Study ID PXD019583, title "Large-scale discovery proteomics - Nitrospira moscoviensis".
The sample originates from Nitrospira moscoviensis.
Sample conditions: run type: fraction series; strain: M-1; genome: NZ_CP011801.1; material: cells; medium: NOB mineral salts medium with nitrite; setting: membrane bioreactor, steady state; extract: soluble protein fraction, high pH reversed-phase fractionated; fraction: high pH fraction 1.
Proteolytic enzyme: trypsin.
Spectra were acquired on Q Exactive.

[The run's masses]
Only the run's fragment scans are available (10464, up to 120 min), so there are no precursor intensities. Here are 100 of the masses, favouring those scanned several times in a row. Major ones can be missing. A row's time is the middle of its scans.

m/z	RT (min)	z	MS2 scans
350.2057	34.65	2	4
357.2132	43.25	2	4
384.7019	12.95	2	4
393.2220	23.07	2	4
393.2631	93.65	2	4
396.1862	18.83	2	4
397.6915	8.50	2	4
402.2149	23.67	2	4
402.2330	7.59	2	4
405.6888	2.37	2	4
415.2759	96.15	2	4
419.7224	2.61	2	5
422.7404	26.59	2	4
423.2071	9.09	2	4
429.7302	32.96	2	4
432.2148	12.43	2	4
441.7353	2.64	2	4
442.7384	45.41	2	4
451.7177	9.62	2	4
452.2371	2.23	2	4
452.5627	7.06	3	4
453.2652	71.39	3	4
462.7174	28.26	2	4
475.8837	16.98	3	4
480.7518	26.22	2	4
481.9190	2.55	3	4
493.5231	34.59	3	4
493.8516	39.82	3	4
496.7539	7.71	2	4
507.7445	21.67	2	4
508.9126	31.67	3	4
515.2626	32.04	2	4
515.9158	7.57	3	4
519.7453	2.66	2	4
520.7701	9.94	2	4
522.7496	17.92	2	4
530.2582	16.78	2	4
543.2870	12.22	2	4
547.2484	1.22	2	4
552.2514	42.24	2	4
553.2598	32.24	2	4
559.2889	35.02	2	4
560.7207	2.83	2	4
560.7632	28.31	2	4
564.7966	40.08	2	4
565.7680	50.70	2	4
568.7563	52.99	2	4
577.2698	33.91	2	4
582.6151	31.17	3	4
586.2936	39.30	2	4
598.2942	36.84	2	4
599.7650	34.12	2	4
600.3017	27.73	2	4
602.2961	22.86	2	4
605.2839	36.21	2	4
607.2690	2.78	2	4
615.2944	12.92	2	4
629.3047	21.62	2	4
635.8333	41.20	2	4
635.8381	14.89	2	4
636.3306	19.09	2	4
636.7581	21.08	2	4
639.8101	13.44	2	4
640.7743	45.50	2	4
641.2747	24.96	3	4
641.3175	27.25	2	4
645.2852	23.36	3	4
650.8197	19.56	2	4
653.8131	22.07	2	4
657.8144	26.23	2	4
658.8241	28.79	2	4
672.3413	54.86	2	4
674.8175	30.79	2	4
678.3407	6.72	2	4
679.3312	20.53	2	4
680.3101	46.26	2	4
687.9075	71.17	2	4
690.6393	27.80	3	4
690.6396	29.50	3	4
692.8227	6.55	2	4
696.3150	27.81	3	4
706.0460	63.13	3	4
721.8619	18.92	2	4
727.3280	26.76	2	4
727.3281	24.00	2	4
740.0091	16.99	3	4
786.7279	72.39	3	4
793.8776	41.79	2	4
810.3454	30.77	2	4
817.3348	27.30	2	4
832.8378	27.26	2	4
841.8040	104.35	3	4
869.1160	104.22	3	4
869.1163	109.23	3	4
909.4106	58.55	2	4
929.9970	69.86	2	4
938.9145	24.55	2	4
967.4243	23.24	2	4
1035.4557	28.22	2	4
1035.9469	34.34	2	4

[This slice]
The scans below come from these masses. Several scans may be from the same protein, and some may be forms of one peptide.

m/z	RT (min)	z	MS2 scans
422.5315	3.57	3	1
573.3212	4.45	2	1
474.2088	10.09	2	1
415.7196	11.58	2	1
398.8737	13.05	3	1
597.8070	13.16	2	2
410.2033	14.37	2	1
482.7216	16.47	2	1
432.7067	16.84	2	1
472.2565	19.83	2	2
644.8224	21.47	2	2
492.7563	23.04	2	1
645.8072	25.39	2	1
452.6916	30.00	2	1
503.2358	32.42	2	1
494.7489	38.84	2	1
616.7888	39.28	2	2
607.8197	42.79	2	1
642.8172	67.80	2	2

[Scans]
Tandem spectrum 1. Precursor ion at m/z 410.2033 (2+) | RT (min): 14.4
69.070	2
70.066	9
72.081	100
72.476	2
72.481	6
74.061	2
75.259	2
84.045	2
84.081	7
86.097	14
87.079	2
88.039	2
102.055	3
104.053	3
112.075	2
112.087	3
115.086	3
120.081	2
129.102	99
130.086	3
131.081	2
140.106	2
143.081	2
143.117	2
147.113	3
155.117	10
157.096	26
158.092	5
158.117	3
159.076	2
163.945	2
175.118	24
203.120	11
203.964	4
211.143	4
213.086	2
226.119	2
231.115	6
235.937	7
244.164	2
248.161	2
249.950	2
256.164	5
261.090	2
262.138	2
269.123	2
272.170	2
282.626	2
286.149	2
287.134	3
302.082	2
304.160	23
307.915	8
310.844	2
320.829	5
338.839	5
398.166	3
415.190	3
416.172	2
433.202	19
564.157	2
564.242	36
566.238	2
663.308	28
Putative peptide: GVVMEER
Confidence: near certain
Protein: Putative Peptidase M16 (NITMOv2_4603, A0A0K2GJ59)
Assignments:
y1	175.118
y2	304.160
y3	433.202
y4	564.242
y4^2+	282.626
y5	663.308
b2	157.096
b3	256.164
y1-NH3	158.092
y2-H2O	286.149
y2-NH3	287.134
y3-H2O	415.190
y3-NH3	416.172
a2	129.102
internal VM-CO	203.120
internal VM	231.115
internal ME	261.090
Imm-V	72.081
Imm-E-H2O	84.045
Imm-E	102.055
Imm-M	104.053
Imm-R-NH3	112.087

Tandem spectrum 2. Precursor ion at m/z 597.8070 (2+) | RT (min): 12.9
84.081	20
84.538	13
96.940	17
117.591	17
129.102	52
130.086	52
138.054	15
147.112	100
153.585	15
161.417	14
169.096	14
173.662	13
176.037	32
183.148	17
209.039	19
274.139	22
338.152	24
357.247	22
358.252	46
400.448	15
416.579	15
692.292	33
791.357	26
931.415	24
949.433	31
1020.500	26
Putative peptide: YRDEQVASVK
Confidence: very likely
Protein: Uncharacterized protein (NITMOv2_0744, A0A0K2G8B8)
Assignments:
y1	147.112
b5	692.292
b6	791.357
b8	949.433
y1-H2O	129.102
y1-NH3	130.086
b8-H2O	931.415
Imm-K-NH3	84.081

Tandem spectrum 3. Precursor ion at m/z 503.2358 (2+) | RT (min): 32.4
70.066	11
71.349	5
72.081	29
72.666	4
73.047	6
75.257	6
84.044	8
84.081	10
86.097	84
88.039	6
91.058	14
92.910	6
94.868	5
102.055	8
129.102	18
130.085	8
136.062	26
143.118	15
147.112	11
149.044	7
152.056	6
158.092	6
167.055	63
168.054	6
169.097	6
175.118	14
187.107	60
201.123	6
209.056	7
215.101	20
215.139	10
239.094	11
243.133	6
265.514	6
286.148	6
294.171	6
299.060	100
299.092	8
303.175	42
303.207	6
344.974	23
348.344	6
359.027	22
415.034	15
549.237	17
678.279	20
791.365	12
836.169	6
Putative peptide: DVIEMDQR
Confidence: near certain
Protein: RNA polymerase sigma factor (rpoH, A0A0K2G9U6)
Assignments:
y1	175.118
y2	303.175
y4	549.237
y5	678.279
y6	791.365
b2	215.101
y1-NH3	158.092
y2-NH3	286.148
a1	88.039
a2	187.107
Imm-V	72.081
Imm-E-H2O	84.044
Imm-L/I	86.097
Imm-E	102.055

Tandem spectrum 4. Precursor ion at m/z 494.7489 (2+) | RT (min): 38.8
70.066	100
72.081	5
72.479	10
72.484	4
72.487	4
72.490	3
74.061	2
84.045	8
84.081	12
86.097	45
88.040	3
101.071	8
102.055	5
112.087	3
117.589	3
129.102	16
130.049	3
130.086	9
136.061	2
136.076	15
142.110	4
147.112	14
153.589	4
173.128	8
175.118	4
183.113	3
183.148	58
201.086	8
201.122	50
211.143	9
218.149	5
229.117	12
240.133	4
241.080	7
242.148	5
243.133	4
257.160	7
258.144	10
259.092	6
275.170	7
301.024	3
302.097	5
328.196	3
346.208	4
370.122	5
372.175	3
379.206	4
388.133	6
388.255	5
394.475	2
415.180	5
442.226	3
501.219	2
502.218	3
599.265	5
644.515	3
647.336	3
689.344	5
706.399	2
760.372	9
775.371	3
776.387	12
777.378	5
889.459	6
Putative peptide: DLADDIQAK
Confidence: near certain
Protein: FIST C-domain domain-containing protein (NITMOv2_0239, A0A0K2G6V2)
Assignments:
y1	147.112
y2	218.149
y3	346.208
y6	689.344
b2	229.117
b4	415.180
y1-H2O	129.102
y1-NH3	130.086
y3-H2O	328.196
a1	88.040
a2	201.122
internal ADD	302.097
Imm-Q-NH3	84.045
Imm-K-NH3	84.081
Imm-L/I	86.097
Imm-Q	101.071

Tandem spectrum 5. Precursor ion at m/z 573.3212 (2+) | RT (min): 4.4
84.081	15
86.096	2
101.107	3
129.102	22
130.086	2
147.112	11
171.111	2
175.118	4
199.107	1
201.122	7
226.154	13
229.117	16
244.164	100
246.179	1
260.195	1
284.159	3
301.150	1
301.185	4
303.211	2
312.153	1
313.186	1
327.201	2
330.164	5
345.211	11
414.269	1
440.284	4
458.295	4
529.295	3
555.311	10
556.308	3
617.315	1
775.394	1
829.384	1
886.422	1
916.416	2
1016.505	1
Putative peptide: KLQSAGQGEVK selected as M+1
Confidence: likely
Protein: Uncharacterized protein (NITMOv2_0744, A0A0K2G8B8), if the peptide is right
Assignments:
y1	147.112
y2	246.179
y6	617.315
y8	775.394
y1-H2O	129.102
y1-NH3	130.086
y9-NH3	886.422
a1	101.107
Imm-K-NH3	84.081
Imm-L/I	86.096

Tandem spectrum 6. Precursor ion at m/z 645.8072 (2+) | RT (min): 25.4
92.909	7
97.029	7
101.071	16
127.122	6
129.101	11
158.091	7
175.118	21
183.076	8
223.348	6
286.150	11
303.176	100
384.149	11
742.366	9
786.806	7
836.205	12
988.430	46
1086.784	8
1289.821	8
Putative peptide: ERDVIEMDQR
Confidence: very likely
Protein: RNA polymerase sigma factor (rpoH, A0A0K2G9U6)
Assignments:
y1	175.118
y2	303.176
b2	286.150
b6	742.366
b8	988.430
y1-NH3	158.091
b3-NH3	384.149
Imm-Q	101.071

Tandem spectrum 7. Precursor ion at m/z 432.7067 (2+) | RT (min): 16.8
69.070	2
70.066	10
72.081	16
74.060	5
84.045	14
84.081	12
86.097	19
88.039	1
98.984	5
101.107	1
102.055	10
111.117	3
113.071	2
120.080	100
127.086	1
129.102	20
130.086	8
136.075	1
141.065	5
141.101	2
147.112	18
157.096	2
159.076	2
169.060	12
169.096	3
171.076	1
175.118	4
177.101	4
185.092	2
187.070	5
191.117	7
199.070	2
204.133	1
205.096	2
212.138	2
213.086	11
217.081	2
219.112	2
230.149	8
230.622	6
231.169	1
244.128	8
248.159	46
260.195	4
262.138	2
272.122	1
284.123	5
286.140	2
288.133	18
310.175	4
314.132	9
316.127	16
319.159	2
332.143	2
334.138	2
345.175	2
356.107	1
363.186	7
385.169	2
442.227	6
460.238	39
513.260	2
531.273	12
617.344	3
Putative peptide: EGFAPDTK
Confidence: near certain
Protein: RNA polymerase sigma factor (rpoH, A0A0K2G9U6)
Assignments:
y1	147.112
y2	248.159
y3	363.186
y4	460.238
y4^2+	230.622
y5	531.273
b2	187.070
b3	334.138
y1-H2O	129.102
y1-NH3	130.086
y2-H2O	230.149
y3-H2O	345.175
y4-H2O	442.227
y5-H2O	513.260
b2-H2O	169.060
b3-H2O	316.127
a1	102.055
a2	159.076
internal AP-CO	141.101
internal AP	169.096
internal GF-CO	177.101
internal PD-CO	185.092
internal FA-CO	191.117
internal DT-H2O	199.070
internal GF	205.096
internal PD	213.086
internal DT	217.081
internal FA	219.112
internal APD	284.123
internal PDT	314.132
internal APDT	385.169
Imm-P	70.066
Imm-T	74.060
Imm-E-H2O	84.045
Imm-K-NH3	84.081
Imm-D	88.039
Imm-K	101.107
Imm-F	120.080

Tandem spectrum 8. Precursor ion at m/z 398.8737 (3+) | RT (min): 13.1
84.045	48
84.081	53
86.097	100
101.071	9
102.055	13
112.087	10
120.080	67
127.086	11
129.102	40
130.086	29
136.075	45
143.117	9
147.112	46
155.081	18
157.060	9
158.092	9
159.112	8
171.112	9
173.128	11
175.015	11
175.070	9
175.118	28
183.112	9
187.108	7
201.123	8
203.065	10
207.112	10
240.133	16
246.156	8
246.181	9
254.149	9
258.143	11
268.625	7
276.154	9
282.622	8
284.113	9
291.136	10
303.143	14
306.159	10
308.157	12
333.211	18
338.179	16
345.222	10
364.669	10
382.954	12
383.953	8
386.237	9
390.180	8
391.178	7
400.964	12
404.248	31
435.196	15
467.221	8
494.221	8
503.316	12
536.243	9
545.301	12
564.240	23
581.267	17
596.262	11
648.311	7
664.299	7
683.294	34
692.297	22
Putative peptide: YRDEQVASVK
Confidence: near certain
Protein: Uncharacterized protein (NITMOv2_0744, A0A0K2G8B8)
Assignments:
y1	147.112
y2	246.181
y3	333.211
y4	404.248
y5	503.316
b3	435.196
b4	564.240
b4^2+	282.622
b5	692.297
y1-H2O	129.102
y1-NH3	130.086
y4-H2O	386.237
b2-NH3	303.143
a4	536.243
a5	664.299
internal VAS-H2O	240.133
internal VAS	258.143
Imm-E-H2O	84.045
Imm-K-NH3	84.081
Imm-Q	101.071
Imm-E	102.055
Imm-R-NH3	112.087
Imm-Y	136.075

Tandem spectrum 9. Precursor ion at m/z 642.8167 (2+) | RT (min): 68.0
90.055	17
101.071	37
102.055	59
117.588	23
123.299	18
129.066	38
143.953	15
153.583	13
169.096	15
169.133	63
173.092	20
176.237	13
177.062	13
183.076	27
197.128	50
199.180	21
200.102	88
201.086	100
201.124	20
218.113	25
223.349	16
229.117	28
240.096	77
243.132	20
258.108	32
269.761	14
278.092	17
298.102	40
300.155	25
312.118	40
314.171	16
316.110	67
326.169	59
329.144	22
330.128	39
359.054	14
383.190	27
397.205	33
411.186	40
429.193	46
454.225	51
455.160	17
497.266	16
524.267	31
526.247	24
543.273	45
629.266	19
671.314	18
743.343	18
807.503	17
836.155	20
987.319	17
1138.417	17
Putative peptide: EADLLEAPVEQA
Confidence: near certain
Protein: Segregation and condensation protein B (scpB, A0A0K2G9Y9)
Assignments:
y1	90.055
y2	218.113
y5	543.273
y7	743.343
b2	201.086
b3	316.110
b4	429.193
b6	671.314
y2-H2O	200.102
y3-H2O	329.144
y3-NH3	330.128
y5-NH3	526.247
b2-H2O	183.076
b3-H2O	298.102
b4-H2O	411.186
b5-H2O	524.267
a1	102.055
a2	173.092
internal ADL	300.155
internal PVE	326.169
internal EAPV	397.205
internal PVEQ	454.225
Imm-Q	101.071

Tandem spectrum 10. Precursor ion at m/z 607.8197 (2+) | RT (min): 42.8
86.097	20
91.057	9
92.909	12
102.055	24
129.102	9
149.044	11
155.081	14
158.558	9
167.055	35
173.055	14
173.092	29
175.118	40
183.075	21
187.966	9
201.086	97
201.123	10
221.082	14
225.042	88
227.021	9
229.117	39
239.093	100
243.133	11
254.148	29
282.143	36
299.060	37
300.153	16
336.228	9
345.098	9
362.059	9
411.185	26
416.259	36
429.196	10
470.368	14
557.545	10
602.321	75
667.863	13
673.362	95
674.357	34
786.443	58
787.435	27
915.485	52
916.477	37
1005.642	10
Putative peptide: EAVELAGEGIAR
Confidence: near certain
Protein: Uncharacterized protein (NITMOv2_0744, A0A0K2G8B8)
Assignments:
y1	175.118
y4	416.259
y6	602.321
y7	673.362
y8	786.443
y9	915.485
b2	201.086
b3	300.153
b4	429.196
b2-H2O	183.075
b3-H2O	282.143
b4-H2O	411.185
a1	102.055
a2	173.092
internal VE-CO	201.123
internal VE	229.117
internal EL	243.133
Imm-L/I	86.097

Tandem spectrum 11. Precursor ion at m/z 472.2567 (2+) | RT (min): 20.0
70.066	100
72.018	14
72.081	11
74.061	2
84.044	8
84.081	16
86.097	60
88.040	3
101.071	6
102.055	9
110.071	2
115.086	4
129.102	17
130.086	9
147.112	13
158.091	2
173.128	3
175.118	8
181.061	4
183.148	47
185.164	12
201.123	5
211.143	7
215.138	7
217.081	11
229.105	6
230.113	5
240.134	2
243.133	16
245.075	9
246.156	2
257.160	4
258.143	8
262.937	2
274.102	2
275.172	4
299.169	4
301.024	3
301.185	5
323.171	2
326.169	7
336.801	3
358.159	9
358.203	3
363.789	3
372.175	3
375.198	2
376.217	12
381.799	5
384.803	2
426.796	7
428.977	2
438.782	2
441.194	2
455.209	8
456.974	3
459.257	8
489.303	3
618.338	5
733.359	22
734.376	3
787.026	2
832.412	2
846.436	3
Putative peptide: PIDEITQK
Confidence: near certain
Protein: Arsenite methyltransferase (NITMOv2_4157, A0A0K2GIU5)
Assignments:
y1	147.112
y2	275.172
y3	376.217
y4	489.303
y5	618.338
y6	733.359
y7	846.436
b2	211.143
b3	326.169
b4	455.209
y1-H2O	129.102
y1-NH3	130.086
y2-H2O	257.160
y2-NH3	258.143
y3-H2O	358.203
a2	183.148
internal IT	215.138
internal DE-CO	217.081
internal TQ	230.113
internal EI	243.133
internal DE	245.075
internal IDE	358.159
Imm-P	70.066
Imm-T	74.061
Imm-E-H2O	84.044
Imm-K-NH3	84.081
Imm-L/I	86.097
Imm-D	88.040
Imm-Q	101.071
Imm-E	102.055

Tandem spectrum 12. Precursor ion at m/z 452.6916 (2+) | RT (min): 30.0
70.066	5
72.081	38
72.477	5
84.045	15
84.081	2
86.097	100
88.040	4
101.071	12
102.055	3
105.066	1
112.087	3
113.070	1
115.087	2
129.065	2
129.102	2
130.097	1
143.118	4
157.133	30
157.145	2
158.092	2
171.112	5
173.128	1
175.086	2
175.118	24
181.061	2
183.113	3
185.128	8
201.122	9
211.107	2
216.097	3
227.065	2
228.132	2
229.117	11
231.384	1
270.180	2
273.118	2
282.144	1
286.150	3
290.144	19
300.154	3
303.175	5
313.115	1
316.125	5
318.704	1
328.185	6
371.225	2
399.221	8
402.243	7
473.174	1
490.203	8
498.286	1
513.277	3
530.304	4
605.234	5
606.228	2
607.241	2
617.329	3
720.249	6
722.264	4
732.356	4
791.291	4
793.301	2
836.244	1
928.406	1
Putative peptide: no reliable match

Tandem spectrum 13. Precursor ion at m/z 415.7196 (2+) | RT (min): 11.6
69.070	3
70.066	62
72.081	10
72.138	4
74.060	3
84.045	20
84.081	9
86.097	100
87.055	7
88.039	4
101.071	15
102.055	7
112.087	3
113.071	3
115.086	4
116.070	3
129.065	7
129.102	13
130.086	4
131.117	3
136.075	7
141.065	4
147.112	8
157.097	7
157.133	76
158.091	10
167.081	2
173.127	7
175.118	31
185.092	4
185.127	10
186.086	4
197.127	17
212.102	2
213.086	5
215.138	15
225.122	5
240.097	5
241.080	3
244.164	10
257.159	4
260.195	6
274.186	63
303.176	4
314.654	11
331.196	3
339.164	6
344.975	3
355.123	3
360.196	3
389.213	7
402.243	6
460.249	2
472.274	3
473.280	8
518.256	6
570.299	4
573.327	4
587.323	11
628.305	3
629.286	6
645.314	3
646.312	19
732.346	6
Putative peptide: AIQEDVR
Confidence: near certain
Protein: Glutamine--tRNA ligase (glnS, A0A0K2GIC4)
Assignments:
y1	175.118
y2	274.186
y3	389.213
y4	518.256
y5	646.312
b2	185.127
y1-NH3	158.091
y2-NH3	257.159
y5-H2O	628.305
y5-NH3	629.286
y5-H2O^2+	314.654
a2	157.133
Imm-V	72.081
Imm-E-H2O	84.045
Imm-L/I	86.097
Imm-D	88.039
Imm-Q	101.071
Imm-E	102.055
Imm-R-NH3	112.087

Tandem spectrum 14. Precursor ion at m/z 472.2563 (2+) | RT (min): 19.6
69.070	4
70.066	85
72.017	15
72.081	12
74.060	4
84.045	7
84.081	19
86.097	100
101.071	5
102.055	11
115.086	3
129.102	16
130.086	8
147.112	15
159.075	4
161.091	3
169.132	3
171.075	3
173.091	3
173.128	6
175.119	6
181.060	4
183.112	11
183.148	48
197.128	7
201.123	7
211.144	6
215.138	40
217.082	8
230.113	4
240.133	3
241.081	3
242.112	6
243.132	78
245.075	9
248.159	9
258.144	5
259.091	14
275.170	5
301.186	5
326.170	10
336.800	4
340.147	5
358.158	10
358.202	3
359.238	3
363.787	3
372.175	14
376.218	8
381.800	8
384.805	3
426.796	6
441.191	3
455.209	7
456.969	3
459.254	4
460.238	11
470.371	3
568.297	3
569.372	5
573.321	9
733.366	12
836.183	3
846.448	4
The same precursor as scan 11 and at about the same time. Recurring here: scan 11's b2, b3, b4, y1, y2, y3, y6 and y7.
Putative peptide: PIDEITQK
Confidence: near certain
Protein: Arsenite methyltransferase (NITMOv2_4157, A0A0K2GIU5)
Assignments:
y1	147.112
y2	275.170
y3	376.218
y6	733.366
y7	846.448
b2	211.144
b3	326.170
b4	455.209
b5	568.297
y1-H2O	129.102
y1-NH3	130.086
y2-NH3	258.144
y3-H2O	358.202
a2	183.148
internal IT-H2O	197.128
internal IT	215.138
internal DE-CO	217.082
internal TQ	230.113
internal EI	243.132
internal DE	245.075
internal IDE-H2O	340.147
internal IDE	358.158
Imm-P	70.066
Imm-T	74.060
Imm-E-H2O	84.045
Imm-K-NH3	84.081
Imm-L/I	86.097
Imm-Q	101.071
Imm-E	102.055

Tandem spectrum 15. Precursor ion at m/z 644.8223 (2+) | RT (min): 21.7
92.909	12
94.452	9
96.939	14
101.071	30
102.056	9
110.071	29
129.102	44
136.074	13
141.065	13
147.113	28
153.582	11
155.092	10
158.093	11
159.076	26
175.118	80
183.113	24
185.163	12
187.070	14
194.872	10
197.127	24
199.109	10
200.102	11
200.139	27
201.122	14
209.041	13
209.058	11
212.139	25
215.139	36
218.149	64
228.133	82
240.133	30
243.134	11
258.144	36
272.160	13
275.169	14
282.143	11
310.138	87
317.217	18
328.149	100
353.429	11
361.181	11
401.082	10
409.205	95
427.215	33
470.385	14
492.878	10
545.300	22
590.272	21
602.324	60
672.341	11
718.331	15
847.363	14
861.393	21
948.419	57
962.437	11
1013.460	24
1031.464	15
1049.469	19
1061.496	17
Putative peptide: AGVITEQEADQK
Confidence: near certain
Protein: Radical SAM core domain-containing protein (NITMOv2_1729, A0A0K2GBA0)
Assignments:
y1	147.113
y2	275.169
y5	590.272
y6	718.331
y7	847.363
y8	948.419
y9	1061.496
b3	228.133
y1-H2O	129.102
y2-NH3	258.144
a2	101.071
a3	200.139
Imm-E	102.056

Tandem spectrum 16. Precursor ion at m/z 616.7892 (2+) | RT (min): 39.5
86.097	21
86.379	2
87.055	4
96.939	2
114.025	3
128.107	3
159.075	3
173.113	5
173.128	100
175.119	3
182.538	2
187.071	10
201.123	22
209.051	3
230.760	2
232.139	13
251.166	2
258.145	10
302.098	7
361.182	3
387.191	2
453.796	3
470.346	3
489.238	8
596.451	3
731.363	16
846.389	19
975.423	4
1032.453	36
Putative peptide: SLGEDLEQEGR
Confidence: near certain
Protein: Segregation and condensation protein B (scpB, A0A0K2G9Y9)
Assignments:
y1	175.119
y2	232.139
y3	361.182
y4	489.238
y6	731.363
y7	846.389
y8	975.423
y9	1032.453
b2	201.123
b3	258.145
b4	387.191
a2	173.128
internal GE-CO	159.075
internal GE	187.071
internal GED	302.098
Imm-L/I	86.097

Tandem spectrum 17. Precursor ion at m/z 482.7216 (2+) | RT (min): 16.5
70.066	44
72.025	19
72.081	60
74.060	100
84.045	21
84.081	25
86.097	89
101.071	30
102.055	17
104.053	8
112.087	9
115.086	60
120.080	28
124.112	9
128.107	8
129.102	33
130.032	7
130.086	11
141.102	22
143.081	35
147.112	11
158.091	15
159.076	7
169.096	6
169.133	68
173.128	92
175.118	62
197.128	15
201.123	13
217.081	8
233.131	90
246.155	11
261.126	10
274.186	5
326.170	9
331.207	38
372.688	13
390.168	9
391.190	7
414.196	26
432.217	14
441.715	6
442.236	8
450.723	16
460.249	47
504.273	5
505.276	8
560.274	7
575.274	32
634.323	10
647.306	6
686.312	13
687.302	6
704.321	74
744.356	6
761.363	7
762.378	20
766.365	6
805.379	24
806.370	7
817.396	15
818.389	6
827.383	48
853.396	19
Putative peptide: M[+15.9949]LEDEGVR
Confidence: near certain
Protein: Pyruvate:ferredoxin oxidoreductase alpha subunit (porA, A0A0K2G8Q9)
Assignments:
y1	175.118
y2	274.186
y3	331.207
y4	460.249
y5	575.274
y6	704.321
y7	817.396
b2	261.126
b3	390.168
y1-NH3	158.091
y4-H2O	442.236
y6-H2O	686.312
b2-CH4SO	197.128
b3-CH4SO	326.170
a2	233.131
precursor-CH4SO^2+	450.723
Imm-V	72.081
Imm-E-H2O	84.045
Imm-L/I	86.097
Imm-E	102.055
Imm-M	104.053
Imm-R-NH3	112.087

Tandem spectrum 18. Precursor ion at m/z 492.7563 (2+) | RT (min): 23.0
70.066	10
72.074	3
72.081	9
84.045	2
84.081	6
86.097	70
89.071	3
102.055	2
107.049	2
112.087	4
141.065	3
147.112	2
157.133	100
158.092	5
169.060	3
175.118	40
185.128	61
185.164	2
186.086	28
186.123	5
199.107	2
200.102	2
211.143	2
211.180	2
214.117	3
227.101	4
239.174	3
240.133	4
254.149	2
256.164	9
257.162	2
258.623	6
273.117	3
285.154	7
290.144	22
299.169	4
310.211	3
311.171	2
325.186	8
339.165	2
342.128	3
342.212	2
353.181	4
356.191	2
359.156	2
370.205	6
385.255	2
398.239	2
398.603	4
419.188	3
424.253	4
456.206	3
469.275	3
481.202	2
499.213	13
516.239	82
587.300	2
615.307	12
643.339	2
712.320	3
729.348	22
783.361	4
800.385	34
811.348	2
Putative peptide: ALANVPEDR
Confidence: near certain
Protein: Uncharacterized protein (NITMOv2_0744, A0A0K2G8B8)
Assignments:
y1	175.118
y2	290.144
y3	419.188
y4	516.239
y4^2+	258.623
y5	615.307
y6	729.348
y7	800.385
b2	185.128
b3	256.164
b4	370.205
b5	469.275
y1-NH3	158.092
y2-NH3	273.117
y4-NH3	499.213
y6-NH3	712.320
y7-NH3	783.361
b4-NH3	353.181
a2	157.133
a4	342.212
internal AN	186.086
internal NV-CO	186.123
internal PE-CO	199.107
internal NV	214.117
internal PE	227.101
internal ANV	285.154
internal LAN	299.169
internal NVP	311.171
internal PED	342.128
internal LANV	398.239
Imm-P	70.066
Imm-V	72.081
Imm-E-H2O	84.045
Imm-L/I	86.097
Imm-E	102.055
Imm-R-NH3	112.087

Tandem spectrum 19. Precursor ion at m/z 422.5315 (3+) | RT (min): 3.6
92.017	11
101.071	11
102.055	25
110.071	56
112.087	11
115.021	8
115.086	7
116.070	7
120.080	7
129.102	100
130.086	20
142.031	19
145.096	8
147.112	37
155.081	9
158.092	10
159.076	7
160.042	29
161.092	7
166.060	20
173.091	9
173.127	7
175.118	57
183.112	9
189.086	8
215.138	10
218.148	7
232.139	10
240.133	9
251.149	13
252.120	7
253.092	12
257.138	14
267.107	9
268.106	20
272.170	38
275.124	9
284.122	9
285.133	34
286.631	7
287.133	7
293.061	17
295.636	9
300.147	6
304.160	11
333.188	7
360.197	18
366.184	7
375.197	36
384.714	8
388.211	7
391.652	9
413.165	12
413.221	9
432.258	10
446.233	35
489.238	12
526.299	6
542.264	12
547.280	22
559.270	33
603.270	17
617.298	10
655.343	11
Putative peptide: LHHDSETAAER
Confidence: near certain
Protein: FIST C-domain domain-containing protein (NITMOv2_0239, A0A0K2G6V2)
Assignments:
y1	175.118
y2	304.160
y3	375.197
y4	446.233
y5	547.280
b2	251.149
b3	388.211
b4^2+	252.120
b5^2+	295.636
y1-NH3	158.092
y2-NH3	287.133
b5-H2O^2+	286.631
Imm-E	102.055
Imm-H	110.071
Imm-R-NH3	112.087

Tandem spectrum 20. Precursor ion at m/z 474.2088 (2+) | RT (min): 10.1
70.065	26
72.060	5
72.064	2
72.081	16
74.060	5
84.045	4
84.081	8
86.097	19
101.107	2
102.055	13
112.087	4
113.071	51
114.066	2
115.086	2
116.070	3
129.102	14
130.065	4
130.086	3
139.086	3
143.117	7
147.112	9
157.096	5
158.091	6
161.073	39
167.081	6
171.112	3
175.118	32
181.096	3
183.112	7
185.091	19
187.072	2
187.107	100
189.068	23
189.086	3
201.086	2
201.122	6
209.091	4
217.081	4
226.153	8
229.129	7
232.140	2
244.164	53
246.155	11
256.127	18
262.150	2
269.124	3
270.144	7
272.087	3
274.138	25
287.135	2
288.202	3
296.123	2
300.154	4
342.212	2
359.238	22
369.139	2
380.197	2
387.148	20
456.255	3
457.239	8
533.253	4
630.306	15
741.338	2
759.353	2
Putative peptide: GMEPSSDPK
Confidence: near certain
Protein: Uncharacterized protein (NITMOv2_1154, A0A0K2G9G9)
Assignments:
y1	147.112
y2	244.164
y5	533.253
y6	630.306
y7	759.353
b2	189.068
y1-H2O	129.102
y1-NH3	130.086
y2-H2O	226.153
y7-H2O	741.338
a2	161.073
internal PSSD	387.148
Imm-P	70.065
Imm-E-H2O	84.045
Imm-K-NH3	84.081
Imm-K	101.107
Imm-E	102.055

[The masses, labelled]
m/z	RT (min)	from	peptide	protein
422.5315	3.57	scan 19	LHHDSETAAER	FIST C-domain domain-containing protein (A0A0K2G6V2)
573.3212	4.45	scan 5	KLQSAGQGEVK selected as M+1 (uncertain)	Uncharacterized protein (A0A0K2G8B8), if the peptide is right
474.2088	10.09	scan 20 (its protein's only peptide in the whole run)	GMEPSSDPK	Uncharacterized protein (A0A0K2G9G9) (rests on one peptide)
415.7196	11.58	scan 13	AIQEDVR	glnS
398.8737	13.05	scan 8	YRDEQVASVK	Uncharacterized protein (A0A0K2G8B8)
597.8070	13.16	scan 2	YRDEQVASVK	Uncharacterized protein (A0A0K2G8B8)
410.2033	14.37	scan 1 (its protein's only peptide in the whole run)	GVVMEER	Putative Peptidase M16 (A0A0K2GJ59) (rests on one peptide)
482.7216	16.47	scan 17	M[+15.9949]LEDEGVR	porA
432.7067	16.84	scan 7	EGFAPDTK	rpoH
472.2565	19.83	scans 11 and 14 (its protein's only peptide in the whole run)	PIDEITQK	Arsenite methyltransferase (A0A0K2GIU5) (rests on one peptide)
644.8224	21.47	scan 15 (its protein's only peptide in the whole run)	AGVITEQEADQK	Radical SAM core domain-containing protein (A0A0K2GBA0) (rests on one peptide)
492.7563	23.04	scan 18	ALANVPEDR	Uncharacterized protein (A0A0K2G8B8)
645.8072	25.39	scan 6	ERDVIEMDQR	rpoH
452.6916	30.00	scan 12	not assigned	-
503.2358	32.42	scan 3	DVIEMDQR	rpoH
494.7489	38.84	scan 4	DLADDIQAK	FIST C-domain domain-containing protein (A0A0K2G6V2)
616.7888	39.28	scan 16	SLGEDLEQEGR	scpB
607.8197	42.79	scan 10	EAVELAGEGIAR	Uncharacterized protein (A0A0K2G8B8)
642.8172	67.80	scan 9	EADLLEAPVEQA	scpB

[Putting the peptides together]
- Scans 2, 8, 10 and 18: 3 peptides of Uncharacterized protein (NITMOv2_0744, A0A0K2G8B8). These scans cover residues 179-190, 400-409 and 424-432 of its 666 residues. Scan 5 may belong here too.
- Scans 3, 6 and 7: 3 peptides of RNA polymerase sigma factor (rpoH, A0A0K2G9U6). These scans cover residues 192-199 and 209-218 of its 332 residues.
- Scans 4 and 19: 2 peptides of FIST C-domain domain-containing protein (NITMOv2_0239, A0A0K2G6V2). These scans cover residues 33-41 and 354-364 of its 408 residues.
- Scans 9 and 16: 2 peptides of Segregation and condensation protein B (scpB, A0A0K2G9Y9). These scans cover residues 89-99 and 272-283 of its 283 residues.